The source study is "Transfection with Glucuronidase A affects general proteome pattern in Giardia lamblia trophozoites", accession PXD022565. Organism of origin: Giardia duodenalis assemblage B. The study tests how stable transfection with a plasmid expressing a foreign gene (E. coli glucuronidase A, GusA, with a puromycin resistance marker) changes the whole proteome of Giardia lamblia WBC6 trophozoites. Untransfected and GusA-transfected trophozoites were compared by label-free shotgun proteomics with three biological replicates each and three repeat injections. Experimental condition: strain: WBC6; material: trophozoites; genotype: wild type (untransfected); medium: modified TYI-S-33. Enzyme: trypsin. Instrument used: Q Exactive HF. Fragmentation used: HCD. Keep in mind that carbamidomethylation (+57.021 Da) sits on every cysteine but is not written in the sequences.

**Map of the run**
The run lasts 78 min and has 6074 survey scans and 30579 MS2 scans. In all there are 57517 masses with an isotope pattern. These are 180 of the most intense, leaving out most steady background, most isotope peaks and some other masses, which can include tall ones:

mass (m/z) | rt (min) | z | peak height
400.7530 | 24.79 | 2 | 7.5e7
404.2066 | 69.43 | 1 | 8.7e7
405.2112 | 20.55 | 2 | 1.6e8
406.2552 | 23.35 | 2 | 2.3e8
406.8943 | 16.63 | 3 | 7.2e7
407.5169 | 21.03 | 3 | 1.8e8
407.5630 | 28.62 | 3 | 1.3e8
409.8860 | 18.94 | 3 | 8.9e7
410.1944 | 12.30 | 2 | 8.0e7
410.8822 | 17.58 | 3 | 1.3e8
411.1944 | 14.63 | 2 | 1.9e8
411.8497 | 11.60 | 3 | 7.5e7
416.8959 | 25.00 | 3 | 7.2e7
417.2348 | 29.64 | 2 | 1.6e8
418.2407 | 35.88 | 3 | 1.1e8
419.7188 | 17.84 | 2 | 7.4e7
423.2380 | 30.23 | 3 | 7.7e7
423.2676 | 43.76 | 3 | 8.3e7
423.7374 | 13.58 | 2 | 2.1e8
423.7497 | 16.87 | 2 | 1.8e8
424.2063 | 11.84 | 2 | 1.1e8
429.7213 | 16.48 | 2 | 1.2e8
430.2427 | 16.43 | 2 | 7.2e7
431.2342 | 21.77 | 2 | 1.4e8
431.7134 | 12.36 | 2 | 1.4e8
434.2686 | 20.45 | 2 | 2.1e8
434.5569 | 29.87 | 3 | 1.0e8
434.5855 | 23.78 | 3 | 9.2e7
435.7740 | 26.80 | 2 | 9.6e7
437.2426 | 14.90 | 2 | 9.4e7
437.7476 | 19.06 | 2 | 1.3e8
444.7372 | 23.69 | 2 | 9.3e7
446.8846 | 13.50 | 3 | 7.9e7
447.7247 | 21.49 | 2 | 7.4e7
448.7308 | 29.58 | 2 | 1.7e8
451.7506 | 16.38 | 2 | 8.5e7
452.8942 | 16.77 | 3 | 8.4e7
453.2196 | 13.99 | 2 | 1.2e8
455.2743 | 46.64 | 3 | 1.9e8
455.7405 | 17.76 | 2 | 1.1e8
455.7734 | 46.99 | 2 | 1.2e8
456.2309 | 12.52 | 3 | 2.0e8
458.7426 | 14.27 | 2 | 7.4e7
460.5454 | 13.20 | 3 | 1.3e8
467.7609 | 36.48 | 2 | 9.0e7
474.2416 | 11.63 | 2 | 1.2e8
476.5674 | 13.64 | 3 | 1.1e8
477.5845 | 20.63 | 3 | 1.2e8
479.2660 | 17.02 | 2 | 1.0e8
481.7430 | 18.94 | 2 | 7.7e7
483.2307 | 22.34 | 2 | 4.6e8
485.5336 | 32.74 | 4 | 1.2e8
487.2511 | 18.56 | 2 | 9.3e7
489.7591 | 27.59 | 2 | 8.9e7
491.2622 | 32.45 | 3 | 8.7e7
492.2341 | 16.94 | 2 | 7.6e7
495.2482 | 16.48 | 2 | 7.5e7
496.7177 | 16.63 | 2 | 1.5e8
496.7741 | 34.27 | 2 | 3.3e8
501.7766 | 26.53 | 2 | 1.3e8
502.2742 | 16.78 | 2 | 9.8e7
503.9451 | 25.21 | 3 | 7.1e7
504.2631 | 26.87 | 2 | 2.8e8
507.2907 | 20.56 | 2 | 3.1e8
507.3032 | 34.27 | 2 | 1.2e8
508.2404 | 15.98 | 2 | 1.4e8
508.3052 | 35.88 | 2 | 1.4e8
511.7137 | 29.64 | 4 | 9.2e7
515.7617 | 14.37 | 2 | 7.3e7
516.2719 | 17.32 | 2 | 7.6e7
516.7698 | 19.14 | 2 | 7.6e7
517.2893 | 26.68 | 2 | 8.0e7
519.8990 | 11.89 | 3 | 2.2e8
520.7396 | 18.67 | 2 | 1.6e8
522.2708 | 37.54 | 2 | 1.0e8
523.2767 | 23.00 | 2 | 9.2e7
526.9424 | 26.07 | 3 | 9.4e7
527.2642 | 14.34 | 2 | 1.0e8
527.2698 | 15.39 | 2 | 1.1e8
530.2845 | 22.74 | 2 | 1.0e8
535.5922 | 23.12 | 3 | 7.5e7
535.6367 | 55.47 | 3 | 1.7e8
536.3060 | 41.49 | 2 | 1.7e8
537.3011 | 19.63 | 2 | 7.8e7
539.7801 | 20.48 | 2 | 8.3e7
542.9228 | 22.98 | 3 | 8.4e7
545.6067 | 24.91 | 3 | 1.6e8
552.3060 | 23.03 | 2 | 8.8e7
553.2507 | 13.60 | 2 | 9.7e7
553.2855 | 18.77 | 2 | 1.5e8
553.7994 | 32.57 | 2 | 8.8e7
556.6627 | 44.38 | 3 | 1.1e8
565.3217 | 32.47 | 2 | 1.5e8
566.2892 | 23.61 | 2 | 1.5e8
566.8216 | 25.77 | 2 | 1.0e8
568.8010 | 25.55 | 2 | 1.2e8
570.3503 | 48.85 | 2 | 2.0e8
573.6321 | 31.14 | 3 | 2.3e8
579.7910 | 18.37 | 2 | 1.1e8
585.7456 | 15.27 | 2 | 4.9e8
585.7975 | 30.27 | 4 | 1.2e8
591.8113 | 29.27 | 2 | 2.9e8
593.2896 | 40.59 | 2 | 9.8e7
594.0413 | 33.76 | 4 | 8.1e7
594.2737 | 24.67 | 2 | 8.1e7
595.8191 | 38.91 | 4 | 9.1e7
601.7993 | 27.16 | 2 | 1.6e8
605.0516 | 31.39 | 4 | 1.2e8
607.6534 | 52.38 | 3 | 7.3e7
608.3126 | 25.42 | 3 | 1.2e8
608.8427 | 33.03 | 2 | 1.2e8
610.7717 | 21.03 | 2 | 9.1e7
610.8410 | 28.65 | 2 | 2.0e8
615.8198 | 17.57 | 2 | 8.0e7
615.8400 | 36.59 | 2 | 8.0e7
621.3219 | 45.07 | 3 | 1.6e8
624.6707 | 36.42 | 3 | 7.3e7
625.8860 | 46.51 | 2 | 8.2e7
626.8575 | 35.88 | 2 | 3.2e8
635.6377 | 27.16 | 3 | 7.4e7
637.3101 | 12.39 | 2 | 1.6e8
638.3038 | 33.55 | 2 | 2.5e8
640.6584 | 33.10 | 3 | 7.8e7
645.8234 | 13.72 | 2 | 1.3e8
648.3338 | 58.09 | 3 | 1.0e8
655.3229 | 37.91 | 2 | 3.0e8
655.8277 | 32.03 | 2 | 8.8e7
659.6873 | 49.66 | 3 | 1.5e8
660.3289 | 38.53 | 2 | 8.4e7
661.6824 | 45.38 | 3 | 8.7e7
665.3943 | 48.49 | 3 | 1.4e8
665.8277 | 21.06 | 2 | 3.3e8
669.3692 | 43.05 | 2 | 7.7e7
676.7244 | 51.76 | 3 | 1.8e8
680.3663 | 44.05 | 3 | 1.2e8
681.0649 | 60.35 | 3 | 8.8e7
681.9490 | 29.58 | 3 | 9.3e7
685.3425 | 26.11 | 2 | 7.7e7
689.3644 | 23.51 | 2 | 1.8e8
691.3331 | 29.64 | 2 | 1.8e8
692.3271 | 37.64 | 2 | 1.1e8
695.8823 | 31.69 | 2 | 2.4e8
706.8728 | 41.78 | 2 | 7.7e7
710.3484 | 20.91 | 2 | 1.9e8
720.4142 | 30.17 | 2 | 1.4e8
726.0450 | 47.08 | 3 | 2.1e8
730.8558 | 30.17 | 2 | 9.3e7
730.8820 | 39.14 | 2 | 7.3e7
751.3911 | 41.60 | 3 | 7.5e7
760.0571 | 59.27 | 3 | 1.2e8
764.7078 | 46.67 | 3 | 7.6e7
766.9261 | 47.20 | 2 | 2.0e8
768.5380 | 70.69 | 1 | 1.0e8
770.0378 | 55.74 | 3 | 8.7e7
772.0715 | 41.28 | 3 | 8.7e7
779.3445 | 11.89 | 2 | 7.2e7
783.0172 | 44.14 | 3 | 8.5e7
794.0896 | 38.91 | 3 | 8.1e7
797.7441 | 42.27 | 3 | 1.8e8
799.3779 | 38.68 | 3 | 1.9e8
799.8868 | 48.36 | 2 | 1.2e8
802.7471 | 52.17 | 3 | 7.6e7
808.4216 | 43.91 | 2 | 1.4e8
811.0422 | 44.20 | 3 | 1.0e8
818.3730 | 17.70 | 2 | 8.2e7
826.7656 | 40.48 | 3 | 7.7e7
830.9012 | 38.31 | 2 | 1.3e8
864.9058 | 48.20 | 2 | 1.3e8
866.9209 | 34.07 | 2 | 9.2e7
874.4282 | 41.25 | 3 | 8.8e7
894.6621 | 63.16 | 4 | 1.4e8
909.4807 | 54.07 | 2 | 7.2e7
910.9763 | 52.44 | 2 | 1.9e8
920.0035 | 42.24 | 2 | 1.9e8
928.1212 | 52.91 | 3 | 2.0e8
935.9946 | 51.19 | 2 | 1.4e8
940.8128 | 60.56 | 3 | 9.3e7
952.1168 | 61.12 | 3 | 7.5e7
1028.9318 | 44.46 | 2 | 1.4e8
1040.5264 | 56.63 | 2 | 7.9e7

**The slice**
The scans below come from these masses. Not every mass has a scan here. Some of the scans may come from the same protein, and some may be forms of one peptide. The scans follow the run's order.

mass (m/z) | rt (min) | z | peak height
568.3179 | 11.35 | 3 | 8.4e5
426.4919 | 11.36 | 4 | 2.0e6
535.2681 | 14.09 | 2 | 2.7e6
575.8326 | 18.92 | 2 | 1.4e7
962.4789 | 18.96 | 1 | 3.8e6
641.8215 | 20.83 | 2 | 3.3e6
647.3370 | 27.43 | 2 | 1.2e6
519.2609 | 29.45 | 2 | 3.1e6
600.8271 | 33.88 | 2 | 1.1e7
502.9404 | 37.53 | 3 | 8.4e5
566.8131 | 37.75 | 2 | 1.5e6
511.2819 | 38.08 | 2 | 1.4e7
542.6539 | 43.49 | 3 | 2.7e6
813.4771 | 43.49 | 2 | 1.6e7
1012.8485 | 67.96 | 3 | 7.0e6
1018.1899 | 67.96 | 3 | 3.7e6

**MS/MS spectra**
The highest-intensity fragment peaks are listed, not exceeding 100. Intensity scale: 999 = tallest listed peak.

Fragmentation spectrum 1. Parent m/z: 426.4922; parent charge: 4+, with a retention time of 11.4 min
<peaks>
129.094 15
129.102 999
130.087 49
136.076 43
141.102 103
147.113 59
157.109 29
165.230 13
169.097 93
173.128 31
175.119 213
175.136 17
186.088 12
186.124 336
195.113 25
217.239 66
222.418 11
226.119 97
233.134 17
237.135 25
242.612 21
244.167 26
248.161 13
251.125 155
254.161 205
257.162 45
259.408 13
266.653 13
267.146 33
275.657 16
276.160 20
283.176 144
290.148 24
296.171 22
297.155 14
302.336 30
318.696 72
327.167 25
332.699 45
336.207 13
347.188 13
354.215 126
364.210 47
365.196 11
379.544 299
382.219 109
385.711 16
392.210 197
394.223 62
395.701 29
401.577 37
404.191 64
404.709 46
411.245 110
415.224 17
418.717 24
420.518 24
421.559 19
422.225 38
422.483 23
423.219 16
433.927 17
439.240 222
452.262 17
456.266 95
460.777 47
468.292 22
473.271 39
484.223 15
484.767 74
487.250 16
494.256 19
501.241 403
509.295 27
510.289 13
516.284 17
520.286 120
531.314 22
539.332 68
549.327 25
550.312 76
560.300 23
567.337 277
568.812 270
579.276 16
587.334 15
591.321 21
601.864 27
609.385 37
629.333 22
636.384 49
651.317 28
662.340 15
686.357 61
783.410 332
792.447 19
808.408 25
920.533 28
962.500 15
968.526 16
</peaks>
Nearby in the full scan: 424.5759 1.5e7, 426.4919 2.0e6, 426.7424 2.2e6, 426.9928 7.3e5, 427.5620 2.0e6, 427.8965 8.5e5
Peptide: RPQGKPAGKPGKPNDR
Confidence: 0.99
Interpreted peaks: internal-PA-CO at 141.102, y1-H2O at 157.109, internal-PA at 169.097, y1 at 175.119, internal-QG at 186.088, internal-GK at 186.124, internal-PQ at 226.119, b2-NH3 at 237.135, y4-NH3 2+ at 242.612, y4 2+ at 251.125, b2 at 254.161, internal-AGK at 257.162, b5-NH3 2+ at 275.657, internal-GKP at 283.176, y2 at 290.148, b6 2+ at 332.699, y10 3+ at 347.188, internal-GKPA at 354.215, b3-H2O at 364.210, b3-NH3 at 365.196, y11 3+ at 379.544, b3 at 382.219, y7 2+ at 392.210, b12 3+ at 401.577, y3 at 404.191, a4 at 411.245, b13 3+ at 433.927, b4 at 439.240, b9-NH3 2+ at 452.262, b9 2+ at 460.777, y9 2+ at 484.767, y4 at 501.241, b10 2+ at 509.295, b15 3+ at 510.289, y15 3+ at 516.284, y10 2+ at 520.286, b5-H2O at 549.327, b5-NH3 at 550.312, y11-NH3 2+ at 560.300, b5 at 567.337, y11 2+ at 568.812, b12 2+ at 601.864, y5 at 629.333, y6 at 686.357, y7 at 783.410, b8 at 792.447, b9 at 920.533, y9 at 968.526

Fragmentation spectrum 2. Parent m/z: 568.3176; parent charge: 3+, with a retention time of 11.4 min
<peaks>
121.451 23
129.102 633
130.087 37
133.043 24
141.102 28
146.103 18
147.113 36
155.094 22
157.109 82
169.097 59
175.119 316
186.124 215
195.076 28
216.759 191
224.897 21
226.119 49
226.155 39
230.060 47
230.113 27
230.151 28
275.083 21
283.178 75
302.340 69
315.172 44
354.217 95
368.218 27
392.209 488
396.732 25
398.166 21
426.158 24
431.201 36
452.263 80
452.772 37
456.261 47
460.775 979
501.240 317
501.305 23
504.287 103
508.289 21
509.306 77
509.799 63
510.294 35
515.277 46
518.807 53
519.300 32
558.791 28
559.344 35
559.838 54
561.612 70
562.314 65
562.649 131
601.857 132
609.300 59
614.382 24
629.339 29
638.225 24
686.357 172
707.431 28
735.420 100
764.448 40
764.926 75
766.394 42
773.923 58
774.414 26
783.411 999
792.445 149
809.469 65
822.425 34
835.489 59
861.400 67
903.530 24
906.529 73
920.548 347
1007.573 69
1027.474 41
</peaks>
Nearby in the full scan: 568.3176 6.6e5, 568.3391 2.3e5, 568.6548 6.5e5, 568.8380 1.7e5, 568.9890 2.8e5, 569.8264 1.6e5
The same neutral mass as scan 1, in a different charge state and at about the same time. The peaks in common include that scan's b10 2+, b12 2+, y1, y4, y5, y6, y7 and y7 2+.
Peptide: RPQGKPAGKPGKPNDR
Confidence: 0.99
Interpreted peaks: internal-PA-CO at 141.102, y1-H2O at 157.109, internal-PA at 169.097, y1 at 175.119, internal-GK at 186.124, internal-PQ at 226.119, internal-KP at 226.155, internal-GKP at 283.178, y5 2+ at 315.172, b7 2+ at 368.218, y7 2+ at 392.209, b8 2+ at 396.732, b9-NH3 2+ at 452.263, y8 2+ at 456.261, b9 2+ at 460.775, y4 at 501.240, internal-PQGKP at 508.289, b10 2+ at 509.306, p-H2O 3+ at 562.314, p-NH3 3+ at 562.649, b12 2+ at 601.857, internal-PGKPND at 609.300, y5 at 629.339, y6 at 686.357, a7 at 707.431, b7 at 735.420, a8 at 764.448, b15 2+ at 764.926, y7-NH3 at 766.394, y15 2+ at 773.923, y7 at 783.411, b8 at 792.445, b9-NH3 at 903.530, b9 at 920.548

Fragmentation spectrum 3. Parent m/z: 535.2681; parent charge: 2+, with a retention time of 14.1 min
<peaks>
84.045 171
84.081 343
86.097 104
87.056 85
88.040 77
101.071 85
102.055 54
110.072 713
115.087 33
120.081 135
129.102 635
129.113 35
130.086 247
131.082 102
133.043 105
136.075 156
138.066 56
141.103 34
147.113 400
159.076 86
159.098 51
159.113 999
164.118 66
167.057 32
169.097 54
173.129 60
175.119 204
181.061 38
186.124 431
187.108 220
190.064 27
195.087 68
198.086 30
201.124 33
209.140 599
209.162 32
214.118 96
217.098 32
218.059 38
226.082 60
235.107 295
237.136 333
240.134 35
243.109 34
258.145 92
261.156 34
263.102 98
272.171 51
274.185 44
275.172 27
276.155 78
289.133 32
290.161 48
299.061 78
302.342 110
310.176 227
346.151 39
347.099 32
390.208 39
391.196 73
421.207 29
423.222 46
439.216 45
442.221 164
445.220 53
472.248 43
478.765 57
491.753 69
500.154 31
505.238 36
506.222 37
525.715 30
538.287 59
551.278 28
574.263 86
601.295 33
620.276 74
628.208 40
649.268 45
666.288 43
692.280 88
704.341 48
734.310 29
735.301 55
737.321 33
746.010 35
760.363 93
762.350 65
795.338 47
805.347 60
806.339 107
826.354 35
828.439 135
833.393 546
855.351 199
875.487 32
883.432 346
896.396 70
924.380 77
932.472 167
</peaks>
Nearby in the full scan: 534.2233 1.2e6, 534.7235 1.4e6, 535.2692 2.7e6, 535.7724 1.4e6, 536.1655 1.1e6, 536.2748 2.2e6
Peptide: SVGCKVEYK
Confidence: 0.75
Interpreted peaks: E-H2O immonium at 84.045, K-NH3 immonium at 84.081, E immonium at 102.055, y1-H2O at 129.102, y1-NH3 at 130.086, C(cam) immonium at 133.043, Y immonium at 136.075, y1 at 147.113, a2 at 159.113, b2-H2O at 169.097, b2 at 187.108, y2 at 310.176, y3-H2O at 421.207, y3 at 439.216, y7 2+ at 442.221, internal-VGCK at 445.220, y8 2+ at 491.753, y4 at 538.287, b7 at 760.363, y7 at 883.432

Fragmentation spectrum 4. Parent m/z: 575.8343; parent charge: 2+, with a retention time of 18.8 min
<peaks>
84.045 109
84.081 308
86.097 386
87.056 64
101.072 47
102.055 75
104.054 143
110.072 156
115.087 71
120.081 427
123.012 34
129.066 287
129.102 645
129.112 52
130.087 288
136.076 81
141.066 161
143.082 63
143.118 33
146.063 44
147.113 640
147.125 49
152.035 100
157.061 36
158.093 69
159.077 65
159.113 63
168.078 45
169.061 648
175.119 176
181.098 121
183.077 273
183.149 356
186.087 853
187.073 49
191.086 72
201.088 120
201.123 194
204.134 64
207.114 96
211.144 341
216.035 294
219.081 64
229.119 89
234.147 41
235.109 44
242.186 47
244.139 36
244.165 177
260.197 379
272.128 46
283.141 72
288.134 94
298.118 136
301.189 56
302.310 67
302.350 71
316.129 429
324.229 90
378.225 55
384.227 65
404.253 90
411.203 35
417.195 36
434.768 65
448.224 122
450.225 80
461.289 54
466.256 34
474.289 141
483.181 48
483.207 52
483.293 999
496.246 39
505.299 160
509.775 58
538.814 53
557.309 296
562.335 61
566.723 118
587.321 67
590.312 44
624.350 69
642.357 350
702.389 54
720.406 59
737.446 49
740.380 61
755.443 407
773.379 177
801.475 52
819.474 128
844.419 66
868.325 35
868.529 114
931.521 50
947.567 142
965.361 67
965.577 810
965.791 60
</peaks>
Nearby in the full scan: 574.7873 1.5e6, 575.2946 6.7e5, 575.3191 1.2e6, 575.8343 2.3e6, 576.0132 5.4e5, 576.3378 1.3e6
Peptide: GQPLLHTGTVK
Confidence: 0.99
Interpreted peaks: Q-NH3 immonium at 84.045, K-NH3 immonium at 84.081, L/I immonium at 86.097, Q immonium at 101.072, H immonium at 110.072, y1-H2O at 129.102, y1-NH3 at 130.087, internal-TG-H2O at 141.066, y1 at 147.113, a2 at 158.093, internal-TG at 159.077, b2-H2O at 168.078, b2-NH3 at 169.061, internal-PL-CO at 183.149, b2 at 186.087, internal-TV at 201.123, internal-PL at 211.144, b3 at 283.141, internal-PLL at 324.229, y7 2+ at 378.225, y4 at 404.253, y8 2+ at 434.768, internal-PLLH at 461.289, y9-H2O 2+ at 474.289, y9 2+ at 483.293, y5 at 505.299, y10-NH3 2+ at 538.814, internal-PLLHT at 562.335, y6-H2O at 624.350, y6 at 642.357, y7 at 755.443, y8 at 868.529, y9-H2O at 947.567, y9 at 965.577

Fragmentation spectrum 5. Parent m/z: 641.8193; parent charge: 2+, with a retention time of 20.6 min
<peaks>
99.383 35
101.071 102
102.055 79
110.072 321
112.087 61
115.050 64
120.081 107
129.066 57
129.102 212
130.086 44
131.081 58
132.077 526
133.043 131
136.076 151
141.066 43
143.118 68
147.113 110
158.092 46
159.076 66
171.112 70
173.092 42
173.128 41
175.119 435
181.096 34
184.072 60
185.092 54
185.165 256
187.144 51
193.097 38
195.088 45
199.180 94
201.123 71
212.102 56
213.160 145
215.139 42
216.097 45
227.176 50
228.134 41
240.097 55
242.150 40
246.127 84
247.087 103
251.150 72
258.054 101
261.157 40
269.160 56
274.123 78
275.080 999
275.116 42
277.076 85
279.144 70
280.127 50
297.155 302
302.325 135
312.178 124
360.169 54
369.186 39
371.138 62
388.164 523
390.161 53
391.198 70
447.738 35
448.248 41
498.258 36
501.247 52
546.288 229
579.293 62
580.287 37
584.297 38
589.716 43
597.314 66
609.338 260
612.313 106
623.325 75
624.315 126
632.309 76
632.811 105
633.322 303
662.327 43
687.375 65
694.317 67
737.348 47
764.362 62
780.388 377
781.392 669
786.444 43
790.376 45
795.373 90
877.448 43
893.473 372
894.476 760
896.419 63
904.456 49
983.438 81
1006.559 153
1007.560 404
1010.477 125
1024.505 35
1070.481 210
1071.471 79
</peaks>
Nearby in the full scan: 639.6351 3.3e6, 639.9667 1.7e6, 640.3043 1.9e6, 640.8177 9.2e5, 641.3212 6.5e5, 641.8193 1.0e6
Peptide: VLSSTTDMTATR
Confidence: 0.90
Interpreted peaks: R-NH3 immonium at 112.087, y1-NH3 at 158.092, y1 at 175.119, a2 at 185.165, b2 at 213.160, y4 at 448.248, y5 at 579.293, p-H2O 2+ at 632.811, y6 at 694.317, y7 at 795.373, y8 at 896.419, y9 at 983.438, y10 at 1070.481
Likely interfering peptide: NCIIFSPHHR, 2+, precursor 640.82. Ions: b2 at 275.080, y2 at 312.178, b3 at 388.164, b4 at 501.247, y4 at 546.288, y5 at 633.322, y6 at 780.388, y7 at 893.473, y8 at 1006.559

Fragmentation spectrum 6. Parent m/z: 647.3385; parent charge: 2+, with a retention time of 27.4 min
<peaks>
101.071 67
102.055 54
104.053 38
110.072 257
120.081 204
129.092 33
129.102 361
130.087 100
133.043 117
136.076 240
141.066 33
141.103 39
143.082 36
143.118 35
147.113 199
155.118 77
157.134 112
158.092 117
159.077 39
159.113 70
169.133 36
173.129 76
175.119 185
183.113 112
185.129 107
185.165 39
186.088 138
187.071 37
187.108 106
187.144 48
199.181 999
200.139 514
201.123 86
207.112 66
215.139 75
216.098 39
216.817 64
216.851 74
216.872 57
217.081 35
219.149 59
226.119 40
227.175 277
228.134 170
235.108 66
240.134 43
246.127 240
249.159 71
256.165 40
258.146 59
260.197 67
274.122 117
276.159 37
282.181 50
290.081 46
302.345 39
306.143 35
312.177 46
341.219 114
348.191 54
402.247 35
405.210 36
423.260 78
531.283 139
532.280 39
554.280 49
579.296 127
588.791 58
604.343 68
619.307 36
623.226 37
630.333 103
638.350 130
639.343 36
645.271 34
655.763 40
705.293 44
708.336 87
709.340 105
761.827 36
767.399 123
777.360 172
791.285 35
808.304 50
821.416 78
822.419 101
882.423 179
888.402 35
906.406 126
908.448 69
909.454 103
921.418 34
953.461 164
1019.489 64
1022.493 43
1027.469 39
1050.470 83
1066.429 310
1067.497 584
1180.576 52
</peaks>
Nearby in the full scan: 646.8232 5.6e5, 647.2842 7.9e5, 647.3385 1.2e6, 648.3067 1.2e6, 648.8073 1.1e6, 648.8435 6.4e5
Peptide: IINADESQYIK
Confidence: 0.99
Interpreted peaks: Q immonium at 101.071, E immonium at 102.055, y1-H2O at 129.102, y1-NH3 at 130.087, Y immonium at 136.076, y1 at 147.113, a2 at 199.181, b2 at 227.175, y2 at 260.197, b3 at 341.219, y3 at 423.260, y5 at 638.350, y6 at 767.399, y7 at 882.423, y8 at 953.461, y9-NH3 at 1050.470, y9 at 1067.497, y10 at 1180.576

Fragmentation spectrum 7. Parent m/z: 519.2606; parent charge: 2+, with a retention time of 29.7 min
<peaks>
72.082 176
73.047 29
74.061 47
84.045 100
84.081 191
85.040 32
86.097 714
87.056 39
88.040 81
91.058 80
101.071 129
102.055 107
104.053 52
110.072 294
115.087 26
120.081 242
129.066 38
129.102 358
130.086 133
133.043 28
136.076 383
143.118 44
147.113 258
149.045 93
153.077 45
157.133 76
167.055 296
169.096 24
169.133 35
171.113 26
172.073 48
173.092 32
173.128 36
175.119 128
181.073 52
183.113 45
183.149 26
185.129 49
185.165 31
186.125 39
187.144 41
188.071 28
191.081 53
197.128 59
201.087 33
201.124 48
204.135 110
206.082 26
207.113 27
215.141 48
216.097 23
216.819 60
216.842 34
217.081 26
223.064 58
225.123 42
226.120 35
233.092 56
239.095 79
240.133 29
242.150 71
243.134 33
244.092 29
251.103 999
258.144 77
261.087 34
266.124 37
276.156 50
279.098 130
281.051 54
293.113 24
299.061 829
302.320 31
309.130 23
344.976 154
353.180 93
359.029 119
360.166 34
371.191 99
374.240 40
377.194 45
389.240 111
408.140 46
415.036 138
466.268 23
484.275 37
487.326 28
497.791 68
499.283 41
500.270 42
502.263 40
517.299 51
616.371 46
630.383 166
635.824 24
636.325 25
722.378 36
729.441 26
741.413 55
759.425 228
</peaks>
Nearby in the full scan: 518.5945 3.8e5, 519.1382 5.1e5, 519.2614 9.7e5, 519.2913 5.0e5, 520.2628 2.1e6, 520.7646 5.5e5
Peptide: DYELQLEK
Confidence: 0.99
Interpreted peaks: E-H2O immonium at 84.045, K-NH3 immonium at 84.081, L/I immonium at 86.097, a1 at 88.040, Q immonium at 101.071, E immonium at 102.055, y1-H2O at 129.102, y1-NH3 at 130.086, Y immonium at 136.076, y1 at 147.113, a2 at 251.103, y2-H2O at 258.144, b2-H2O at 261.087, y2 at 276.156, b2 at 279.098, internal-ELQ-H2O at 353.180, internal-ELQ at 371.191, y3 at 389.240, b3 at 408.140, internal-ELQL at 484.275, y4-H2O at 499.283, y4-NH3 at 500.270, y4 at 517.299, y5 at 630.383, y6-H2O at 741.413, y6 at 759.425

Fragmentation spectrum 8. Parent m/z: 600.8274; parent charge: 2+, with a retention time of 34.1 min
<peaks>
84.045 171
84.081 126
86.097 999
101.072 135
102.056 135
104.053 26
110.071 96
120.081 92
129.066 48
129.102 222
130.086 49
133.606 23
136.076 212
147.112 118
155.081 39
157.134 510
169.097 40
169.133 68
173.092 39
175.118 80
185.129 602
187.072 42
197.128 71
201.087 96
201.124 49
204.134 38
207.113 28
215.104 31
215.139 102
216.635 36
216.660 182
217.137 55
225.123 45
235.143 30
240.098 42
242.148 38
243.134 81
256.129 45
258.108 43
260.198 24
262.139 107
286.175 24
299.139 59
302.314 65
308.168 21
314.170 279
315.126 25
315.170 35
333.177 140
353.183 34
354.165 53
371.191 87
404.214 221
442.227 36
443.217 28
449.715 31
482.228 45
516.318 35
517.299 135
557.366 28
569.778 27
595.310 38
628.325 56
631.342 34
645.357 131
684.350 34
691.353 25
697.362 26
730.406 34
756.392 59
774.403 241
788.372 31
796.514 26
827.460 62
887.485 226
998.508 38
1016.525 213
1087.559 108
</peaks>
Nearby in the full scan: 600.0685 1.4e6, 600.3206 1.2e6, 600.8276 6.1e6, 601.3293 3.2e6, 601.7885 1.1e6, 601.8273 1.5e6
Peptide: LAELEQLAADK
Confidence: 0.99
Interpreted peaks: E-H2O immonium at 84.045, K-NH3 immonium at 84.081, L/I immonium at 86.097, Q immonium at 101.072, E immonium at 102.056, y1-H2O at 129.102, y1-NH3 at 130.086, y1 at 147.112, a2 at 157.134, internal-AE-CO at 173.092, b2 at 185.129, internal-AD at 187.072, internal-AE at 201.087, internal-EL-CO at 215.139, internal-EL-H2O at 225.123, internal-EQ-H2O at 240.098, internal-QL at 242.148, internal-EL at 243.134, internal-EQ at 258.108, y2 at 262.139, a3 at 286.175, b3 at 314.170, y3-H2O at 315.170, y3 at 333.177, internal-LEQ-H2O at 353.183, internal-LEQ at 371.191, y4 at 404.214, internal-EQLA at 442.227, y5 at 517.299, y6-NH3 at 628.325, y6 at 645.357, b6 at 684.350, y7-H2O at 756.392, y7 at 774.403, y8 at 887.485, y9-H2O at 998.508, y9 at 1016.525, y10 at 1087.559

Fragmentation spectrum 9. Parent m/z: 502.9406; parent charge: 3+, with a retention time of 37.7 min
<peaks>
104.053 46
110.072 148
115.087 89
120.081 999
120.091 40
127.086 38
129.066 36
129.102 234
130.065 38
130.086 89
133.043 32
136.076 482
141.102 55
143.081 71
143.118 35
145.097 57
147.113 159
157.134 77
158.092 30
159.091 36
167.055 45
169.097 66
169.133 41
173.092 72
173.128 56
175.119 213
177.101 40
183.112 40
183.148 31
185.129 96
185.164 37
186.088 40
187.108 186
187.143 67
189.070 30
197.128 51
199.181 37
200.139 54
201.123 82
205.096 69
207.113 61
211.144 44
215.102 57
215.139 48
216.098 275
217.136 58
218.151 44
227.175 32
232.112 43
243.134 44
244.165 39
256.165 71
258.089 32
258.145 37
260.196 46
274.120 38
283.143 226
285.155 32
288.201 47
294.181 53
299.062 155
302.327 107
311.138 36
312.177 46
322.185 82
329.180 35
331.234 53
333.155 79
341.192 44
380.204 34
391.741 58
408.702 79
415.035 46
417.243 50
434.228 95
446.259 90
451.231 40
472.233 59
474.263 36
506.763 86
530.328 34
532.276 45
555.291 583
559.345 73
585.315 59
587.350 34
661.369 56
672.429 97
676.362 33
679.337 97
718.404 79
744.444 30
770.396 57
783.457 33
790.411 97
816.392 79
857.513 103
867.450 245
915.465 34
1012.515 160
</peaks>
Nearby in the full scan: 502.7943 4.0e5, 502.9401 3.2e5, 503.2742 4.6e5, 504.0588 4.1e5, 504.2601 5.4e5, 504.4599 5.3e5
Peptide: AAIAAPPVHIDEFR
Confidence: 0.99
Interpreted peaks: H immonium at 110.072, a2 at 115.087, F immonium at 120.081, b2 at 143.081, y1-NH3 at 158.092, y1 at 175.119, b3 at 256.165, internal-PPV at 294.181, y2 at 322.185, y6 2+ at 408.702, y3 at 451.231, y8 2+ at 506.763, y9 2+ at 555.291, y5 at 679.337, y6 at 816.392, y7 at 915.465, y8 at 1012.515
Likely interfering peptide: FYTNLPGQLMGHK, 3+, precursor 502.59. Ions: y1 at 147.113, b2 at 311.138, y3 at 341.192, y4 at 472.233, y5 at 585.315, y7 at 770.396, y8 at 867.450

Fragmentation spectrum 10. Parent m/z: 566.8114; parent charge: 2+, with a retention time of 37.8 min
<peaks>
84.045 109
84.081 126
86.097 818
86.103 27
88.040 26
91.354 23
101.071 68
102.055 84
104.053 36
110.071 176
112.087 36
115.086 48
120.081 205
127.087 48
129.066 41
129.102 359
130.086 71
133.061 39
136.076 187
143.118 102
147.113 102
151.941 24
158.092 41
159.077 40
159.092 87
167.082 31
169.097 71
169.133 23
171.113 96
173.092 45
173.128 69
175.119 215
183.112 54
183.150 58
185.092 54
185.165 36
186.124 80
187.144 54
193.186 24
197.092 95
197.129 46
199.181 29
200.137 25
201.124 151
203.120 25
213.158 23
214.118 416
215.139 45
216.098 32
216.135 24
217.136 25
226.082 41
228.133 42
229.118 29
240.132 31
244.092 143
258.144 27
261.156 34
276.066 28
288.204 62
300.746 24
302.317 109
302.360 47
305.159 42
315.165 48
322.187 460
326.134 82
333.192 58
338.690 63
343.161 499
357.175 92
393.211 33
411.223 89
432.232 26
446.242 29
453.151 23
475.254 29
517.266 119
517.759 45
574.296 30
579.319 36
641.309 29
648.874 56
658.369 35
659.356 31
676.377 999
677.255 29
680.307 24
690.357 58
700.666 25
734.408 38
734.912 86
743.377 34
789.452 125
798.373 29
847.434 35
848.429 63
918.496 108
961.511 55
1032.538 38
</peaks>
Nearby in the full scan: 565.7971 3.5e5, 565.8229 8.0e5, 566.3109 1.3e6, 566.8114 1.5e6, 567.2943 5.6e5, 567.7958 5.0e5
Peptide: VNEIPSFGIR at M+1
Confidence: 0.99
Interpreted peaks: E-H2O immonium at 84.045, L/I immonium at 86.097, E immonium at 102.055, R-NH3 immonium at 112.087, F immonium at 120.081, internal-GI-CO at 143.118, y1-NH3 at 158.092, internal-PS-H2O at 167.082, internal-GI at 171.113, y1 at 175.119, internal-PS at 185.092, a2 at 186.124, b2-NH3 at 197.092, b2 at 214.118, internal-NE-CO at 216.098, internal-NE-H2O at 226.082, internal-NE at 244.092, y2 at 288.204, a3 at 315.165, b3-NH3 at 326.134, y6 2+ at 338.690, b3 at 343.161, internal-NEI at 357.175, y5 at 579.319, y6-H2O at 658.369, y6-NH3 at 659.356, y6 at 676.377, y7 at 789.452, y8 at 918.496, y9 at 1032.538

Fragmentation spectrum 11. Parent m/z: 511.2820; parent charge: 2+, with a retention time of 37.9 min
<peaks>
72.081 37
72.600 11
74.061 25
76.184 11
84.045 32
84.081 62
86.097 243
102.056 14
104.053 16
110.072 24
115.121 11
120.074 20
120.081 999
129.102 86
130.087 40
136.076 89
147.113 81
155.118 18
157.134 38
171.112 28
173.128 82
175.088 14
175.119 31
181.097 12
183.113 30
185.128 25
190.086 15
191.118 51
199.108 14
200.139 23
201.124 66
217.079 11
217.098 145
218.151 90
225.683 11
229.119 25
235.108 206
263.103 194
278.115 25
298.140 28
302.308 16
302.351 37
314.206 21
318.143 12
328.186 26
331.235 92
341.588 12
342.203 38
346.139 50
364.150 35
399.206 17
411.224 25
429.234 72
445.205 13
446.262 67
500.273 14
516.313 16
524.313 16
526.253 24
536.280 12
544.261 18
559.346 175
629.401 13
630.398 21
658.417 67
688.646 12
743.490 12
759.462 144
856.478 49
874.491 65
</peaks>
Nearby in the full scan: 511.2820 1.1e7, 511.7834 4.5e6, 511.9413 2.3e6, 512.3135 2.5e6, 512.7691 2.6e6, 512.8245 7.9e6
Peptide: FDTVLDIAK
Confidence: 0.99
Interpreted peaks: V immonium at 72.081, T immonium at 74.061, K-NH3 immonium at 84.081, L/I immonium at 86.097, F immonium at 120.081, y1-H2O at 129.102, y1-NH3 at 130.087, y1 at 147.113, internal-IA-CO at 157.134, internal-IA at 185.128, y2-H2O at 200.139, y2-NH3 at 201.124, y2 at 218.151, internal-LD at 229.119, a2 at 235.108, b2 at 263.103, y3-NH3 at 314.206, internal-VLD at 328.186, y3 at 331.235, internal-LDI at 342.203, b3-H2O at 346.139, b3 at 364.150, y4-NH3 at 429.234, b4-H2O at 445.205, y4 at 446.262, y5 at 559.346, y6 at 658.417, y7 at 759.462, y8-H2O at 856.478, y8 at 874.491

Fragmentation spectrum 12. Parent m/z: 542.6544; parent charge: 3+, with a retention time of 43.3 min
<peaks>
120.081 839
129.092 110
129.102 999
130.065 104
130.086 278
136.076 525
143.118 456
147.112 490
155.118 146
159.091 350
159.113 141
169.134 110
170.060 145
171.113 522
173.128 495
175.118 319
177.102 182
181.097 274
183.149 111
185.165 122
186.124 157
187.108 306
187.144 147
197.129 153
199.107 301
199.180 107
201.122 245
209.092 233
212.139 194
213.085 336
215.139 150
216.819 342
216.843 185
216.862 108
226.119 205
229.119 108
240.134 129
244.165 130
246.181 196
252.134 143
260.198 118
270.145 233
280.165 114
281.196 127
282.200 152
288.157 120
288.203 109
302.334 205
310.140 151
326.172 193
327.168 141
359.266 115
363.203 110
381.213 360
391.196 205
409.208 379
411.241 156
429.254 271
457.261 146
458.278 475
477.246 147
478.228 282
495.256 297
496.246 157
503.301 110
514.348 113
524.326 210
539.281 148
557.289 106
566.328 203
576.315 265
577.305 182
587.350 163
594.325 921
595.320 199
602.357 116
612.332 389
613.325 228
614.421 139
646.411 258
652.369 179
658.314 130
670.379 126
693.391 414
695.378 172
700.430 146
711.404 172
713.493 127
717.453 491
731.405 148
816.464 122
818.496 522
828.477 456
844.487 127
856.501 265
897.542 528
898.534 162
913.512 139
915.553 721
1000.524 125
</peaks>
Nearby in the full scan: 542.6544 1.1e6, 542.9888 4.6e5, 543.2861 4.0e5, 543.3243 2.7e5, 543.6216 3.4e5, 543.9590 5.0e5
Peptide: QPTVSVVPTASSLLVK
Confidence: 0.99
Interpreted peaks: y1-H2O at 129.102, y1-NH3 at 130.086, y1 at 147.112, b2-NH3 at 209.092, b2 at 226.119, y2 at 246.181, internal-PTA-H2O at 252.134, internal-PTA at 270.145, internal-TVS at 288.157, b3-NH3 at 310.140, b3 at 327.168, y3 at 359.266, b4-NH3 at 409.208, y9 2+ at 458.278, b5-H2O at 495.256, b5-NH3 at 496.246, internal-PTASSL at 557.289, b6-H2O at 594.325, b6 at 612.332, y6 at 646.411, b7-H2O at 693.391, y7-NH3 at 700.430, b7 at 711.404, y7 at 717.453, y8 at 818.496, y9-H2O at 897.542, y9-NH3 at 898.534, y9 at 915.553

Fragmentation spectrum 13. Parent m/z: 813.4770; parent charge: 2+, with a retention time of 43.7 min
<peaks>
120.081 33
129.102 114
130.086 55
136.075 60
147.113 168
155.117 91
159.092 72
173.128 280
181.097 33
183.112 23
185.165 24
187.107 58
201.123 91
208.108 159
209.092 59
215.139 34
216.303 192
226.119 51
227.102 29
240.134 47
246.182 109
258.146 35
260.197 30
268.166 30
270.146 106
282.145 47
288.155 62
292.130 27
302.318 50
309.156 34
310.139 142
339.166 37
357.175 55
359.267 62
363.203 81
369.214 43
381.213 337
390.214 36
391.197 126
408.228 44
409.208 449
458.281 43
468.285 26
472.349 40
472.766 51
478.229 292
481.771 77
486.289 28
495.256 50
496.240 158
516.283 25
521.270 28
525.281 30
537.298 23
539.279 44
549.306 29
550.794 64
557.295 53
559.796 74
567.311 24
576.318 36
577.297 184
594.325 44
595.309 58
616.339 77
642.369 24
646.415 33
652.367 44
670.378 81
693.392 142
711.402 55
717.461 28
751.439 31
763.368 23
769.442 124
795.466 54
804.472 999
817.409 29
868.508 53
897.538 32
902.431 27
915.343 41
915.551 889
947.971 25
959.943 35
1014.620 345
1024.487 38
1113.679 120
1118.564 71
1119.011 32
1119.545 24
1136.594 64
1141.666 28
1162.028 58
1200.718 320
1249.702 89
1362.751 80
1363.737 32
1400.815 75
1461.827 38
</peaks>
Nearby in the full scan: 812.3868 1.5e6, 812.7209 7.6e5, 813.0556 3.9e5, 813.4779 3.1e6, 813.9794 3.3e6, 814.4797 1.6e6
Same neutral mass as scan 12, at another charge and at about the same time. Shared peaks include scan 12's b2, b7, y1, y2, y3, y6, y9 and y9 2+.
Peptide: QPTVSVVPTASSLLVK
Confidence: 0.99
Interpreted peaks: y1-H2O at 129.102, y1-NH3 at 130.086, y1 at 147.113, internal-TV-CO at 173.128, internal-TV-H2O at 183.112, internal-VS at 187.107, internal-TV at 201.123, b2-H2O at 208.108, b2-NH3 at 209.092, b2 at 226.119, y2 at 246.182, internal-PTA at 270.146, internal-TVS at 288.155, b3-H2O at 309.156, b3-NH3 at 310.139, internal-PTAS at 357.175, y3 at 359.267, internal-VPTA at 369.214, b4-H2O at 408.228, b4-NH3 at 409.208, y9 2+ at 458.281, y4 at 472.349, b5-H2O at 495.256, b5-NH3 at 496.240, internal-PTASSL at 557.295, b6-H2O at 594.325, b6-NH3 at 595.309, y6 at 646.415, b7-H2O at 693.392, b7 at 711.402, p-H2O 2+ at 804.472, y9-H2O at 897.538, y9 at 915.551, y10 at 1014.620, y11 at 1113.679, b12-H2O at 1136.594, y12 at 1200.718, b14-H2O at 1362.751, b14-NH3 at 1363.737, b15-H2O at 1461.827

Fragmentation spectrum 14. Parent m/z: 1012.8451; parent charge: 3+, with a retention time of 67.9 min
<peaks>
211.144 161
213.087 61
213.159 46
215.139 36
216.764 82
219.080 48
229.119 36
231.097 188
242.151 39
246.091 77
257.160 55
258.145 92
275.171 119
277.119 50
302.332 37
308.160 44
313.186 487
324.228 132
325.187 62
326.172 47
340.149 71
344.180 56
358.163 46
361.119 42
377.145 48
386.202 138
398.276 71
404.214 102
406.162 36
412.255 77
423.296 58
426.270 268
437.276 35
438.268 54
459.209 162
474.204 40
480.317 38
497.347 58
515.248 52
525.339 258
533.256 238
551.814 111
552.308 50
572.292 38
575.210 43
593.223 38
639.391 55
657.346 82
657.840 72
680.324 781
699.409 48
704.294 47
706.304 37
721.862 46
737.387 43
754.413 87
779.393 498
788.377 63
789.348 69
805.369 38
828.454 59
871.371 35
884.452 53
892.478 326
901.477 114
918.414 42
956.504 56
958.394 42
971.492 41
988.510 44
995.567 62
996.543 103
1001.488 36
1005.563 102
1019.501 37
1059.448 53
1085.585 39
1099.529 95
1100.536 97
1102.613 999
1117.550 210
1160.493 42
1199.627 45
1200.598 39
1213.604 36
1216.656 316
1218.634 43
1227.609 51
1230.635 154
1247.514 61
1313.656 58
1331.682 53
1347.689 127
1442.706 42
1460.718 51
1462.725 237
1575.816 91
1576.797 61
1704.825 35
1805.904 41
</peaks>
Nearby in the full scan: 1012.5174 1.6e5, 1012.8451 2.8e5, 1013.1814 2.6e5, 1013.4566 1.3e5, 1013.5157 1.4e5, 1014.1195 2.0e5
Peptide: LAQLVNDFSEITELDMNPLLVFEEQK at M+1
Confidence: 0.99
Interpreted peaks: internal-PL at 211.144, internal-TE-H2O at 213.087, internal-LV at 213.159, internal-IT at 215.139, internal-LD at 229.119, internal-TE at 231.097, internal-QL at 242.151, internal-MN at 246.091, y2-H2O at 257.160, y2-NH3 at 258.145, y2 at 275.171, internal-FE at 277.119, b3 at 313.186, internal-PLL at 324.228, internal-NPL at 325.187, internal-EIT-H2O at 326.172, internal-ELD-H2O at 340.149, internal-EIT at 344.180, internal-ELD at 358.163, internal-DMN at 361.119, internal-NDF at 377.145, y3-H2O at 386.202, a4 at 398.276, y3 at 404.214, internal-FEE at 406.162, internal-AQLV at 412.255, internal-PLLV at 423.296, b4 at 426.270, internal-NPLL at 438.268, internal-TELD at 459.209, internal-LDMN at 474.204, a5 at 497.347, y4-H2O at 515.248, b5 at 525.339, y4 at 533.256, y9 2+ at 551.814, y5 at 680.324, internal-PLLVFE at 699.409, b7-NH3 at 737.387, b7 at 754.413, y6 at 779.393, b8-NH3 at 884.452, y7 at 892.478, b8 at 901.477, b9-NH3 at 971.492, b9 at 988.510, y8 at 1005.563, y9-NH3 at 1085.585, y9 at 1102.613, b10 at 1117.550, y10-NH3 at 1199.627, b11-NH3 at 1213.604, y10 at 1216.656, b11 at 1230.635, b12 at 1331.682, y11 at 1347.689, b13-H2O at 1442.706, b13 at 1460.718, y12 at 1462.725, y13 at 1575.816, y15 at 1805.904

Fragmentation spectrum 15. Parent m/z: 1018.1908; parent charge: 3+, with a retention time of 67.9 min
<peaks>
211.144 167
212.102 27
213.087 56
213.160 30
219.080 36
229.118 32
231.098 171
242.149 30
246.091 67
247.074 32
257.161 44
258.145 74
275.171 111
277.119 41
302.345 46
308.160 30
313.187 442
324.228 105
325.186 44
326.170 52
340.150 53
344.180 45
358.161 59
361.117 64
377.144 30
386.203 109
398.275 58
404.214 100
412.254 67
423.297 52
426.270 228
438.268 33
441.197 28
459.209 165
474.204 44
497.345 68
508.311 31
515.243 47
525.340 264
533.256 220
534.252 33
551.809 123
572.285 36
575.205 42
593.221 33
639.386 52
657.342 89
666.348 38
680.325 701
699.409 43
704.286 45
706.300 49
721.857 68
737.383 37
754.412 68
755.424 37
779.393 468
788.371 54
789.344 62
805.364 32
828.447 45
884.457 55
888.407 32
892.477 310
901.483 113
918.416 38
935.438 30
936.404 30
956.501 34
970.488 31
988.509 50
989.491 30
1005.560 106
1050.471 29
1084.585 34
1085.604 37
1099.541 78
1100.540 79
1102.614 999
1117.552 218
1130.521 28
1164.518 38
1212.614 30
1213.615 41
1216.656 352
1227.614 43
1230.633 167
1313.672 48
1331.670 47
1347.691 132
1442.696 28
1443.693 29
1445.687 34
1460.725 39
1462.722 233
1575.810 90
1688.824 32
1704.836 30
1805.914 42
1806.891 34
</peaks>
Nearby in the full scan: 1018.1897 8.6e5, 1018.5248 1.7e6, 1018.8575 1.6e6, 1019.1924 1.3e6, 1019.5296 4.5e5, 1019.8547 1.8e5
Peptide: LAQLVNDFSEITELDM[Oxidation]NPLLVFEEQK at M+1
Confidence: 0.90
Interpreted peaks: internal-PL at 211.144, internal-NP at 212.102, internal-TE-H2O at 213.087, internal-LV at 213.160, internal-LD at 229.118, internal-TE at 231.098, internal-QL at 242.149, y2-H2O at 257.161, y2-NH3 at 258.145, y2 at 275.171, internal-FE at 277.119, b3 at 313.187, internal-PLL at 324.228, internal-NPL at 325.186, internal-EIT-H2O at 326.170, internal-ELD-H2O at 340.150, internal-EIT at 344.180, internal-ELD at 358.161, internal-NDF at 377.144, y3-H2O at 386.203, a4 at 398.275, y3 at 404.214, internal-AQLV at 412.254, internal-PLLV at 423.297, b4 at 426.270, internal-NPLL at 438.268, internal-TELD at 459.209, a5 at 497.345, b5-NH3 at 508.311, y4-H2O at 515.243, b5 at 525.340, y4 at 533.256, y9 2+ at 551.809, b6 at 639.386, y5 at 680.325, internal-PLLVFE at 699.409, b7-NH3 at 737.383, b7 at 754.412, y6 at 779.393, b8-NH3 at 884.457, y7 at 892.477, b8 at 901.483, b9 at 988.509, y8 at 1005.560, b10-H2O at 1099.541, b10-H2O 13C at 1100.540, y9 at 1102.614, b10 at 1117.552, b11-NH3 at 1213.615, y10 at 1216.656, b11 at 1230.633, b12-H2O at 1313.672, b13-NH3 at 1443.693, b13 at 1460.725, b15 at 1688.824

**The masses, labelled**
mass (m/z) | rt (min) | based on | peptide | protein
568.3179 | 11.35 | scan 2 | RPQGKPAGKPGKPNDR | -
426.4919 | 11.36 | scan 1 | RPQGKPAGKPGKPNDR | -
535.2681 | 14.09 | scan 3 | SVGCKVEYK (uncertain) | LSU ribosomal protein L11P/L12 (A0A132NP96), if the peptide is right
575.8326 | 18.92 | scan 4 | GQPLLHTGTVK | LSU ribosomal protein L11P/L12 (A0A132NP96)
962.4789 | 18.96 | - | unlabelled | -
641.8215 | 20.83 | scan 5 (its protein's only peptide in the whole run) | VLSSTTDMTATR | non-specific serine/threonine protein kinase (A0A132NZT9) (rests on one peptide)
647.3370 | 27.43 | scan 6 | IINADESQYIK | -
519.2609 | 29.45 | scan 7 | DYELQLEK | -
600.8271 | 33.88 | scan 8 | LAELEQLAADK | -
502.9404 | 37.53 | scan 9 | AAIAAPPVHIDEFR | -
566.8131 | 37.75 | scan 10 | VNEIPSFGIR at M+1 | -
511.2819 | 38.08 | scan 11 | FDTVLDIAK | LSU ribosomal protein L11P/L12 (A0A132NP96)
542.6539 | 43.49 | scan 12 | QPTVSVVPTASSLLVK | LSU ribosomal protein L11P/L12 (A0A132NP96)
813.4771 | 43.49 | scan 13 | QPTVSVVPTASSLLVK | LSU ribosomal protein L11P/L12 (A0A132NP96)
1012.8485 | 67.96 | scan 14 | LAQLVNDFSEITELDMNPLLVFEEQK at M+1 | -
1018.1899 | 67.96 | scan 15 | LAQLVNDFSEITELDM[Oxidation]NPLLVFEEQK at M+1 | -

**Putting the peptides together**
- Scans 4, 11, 12 and 13: 3 peptides of LSU ribosomal protein L11P/L12 (QR46_4108, A0A132NP96). These scans cover residues 68-83 and 95-114 of its 182 residues. Scan 3 may belong here too.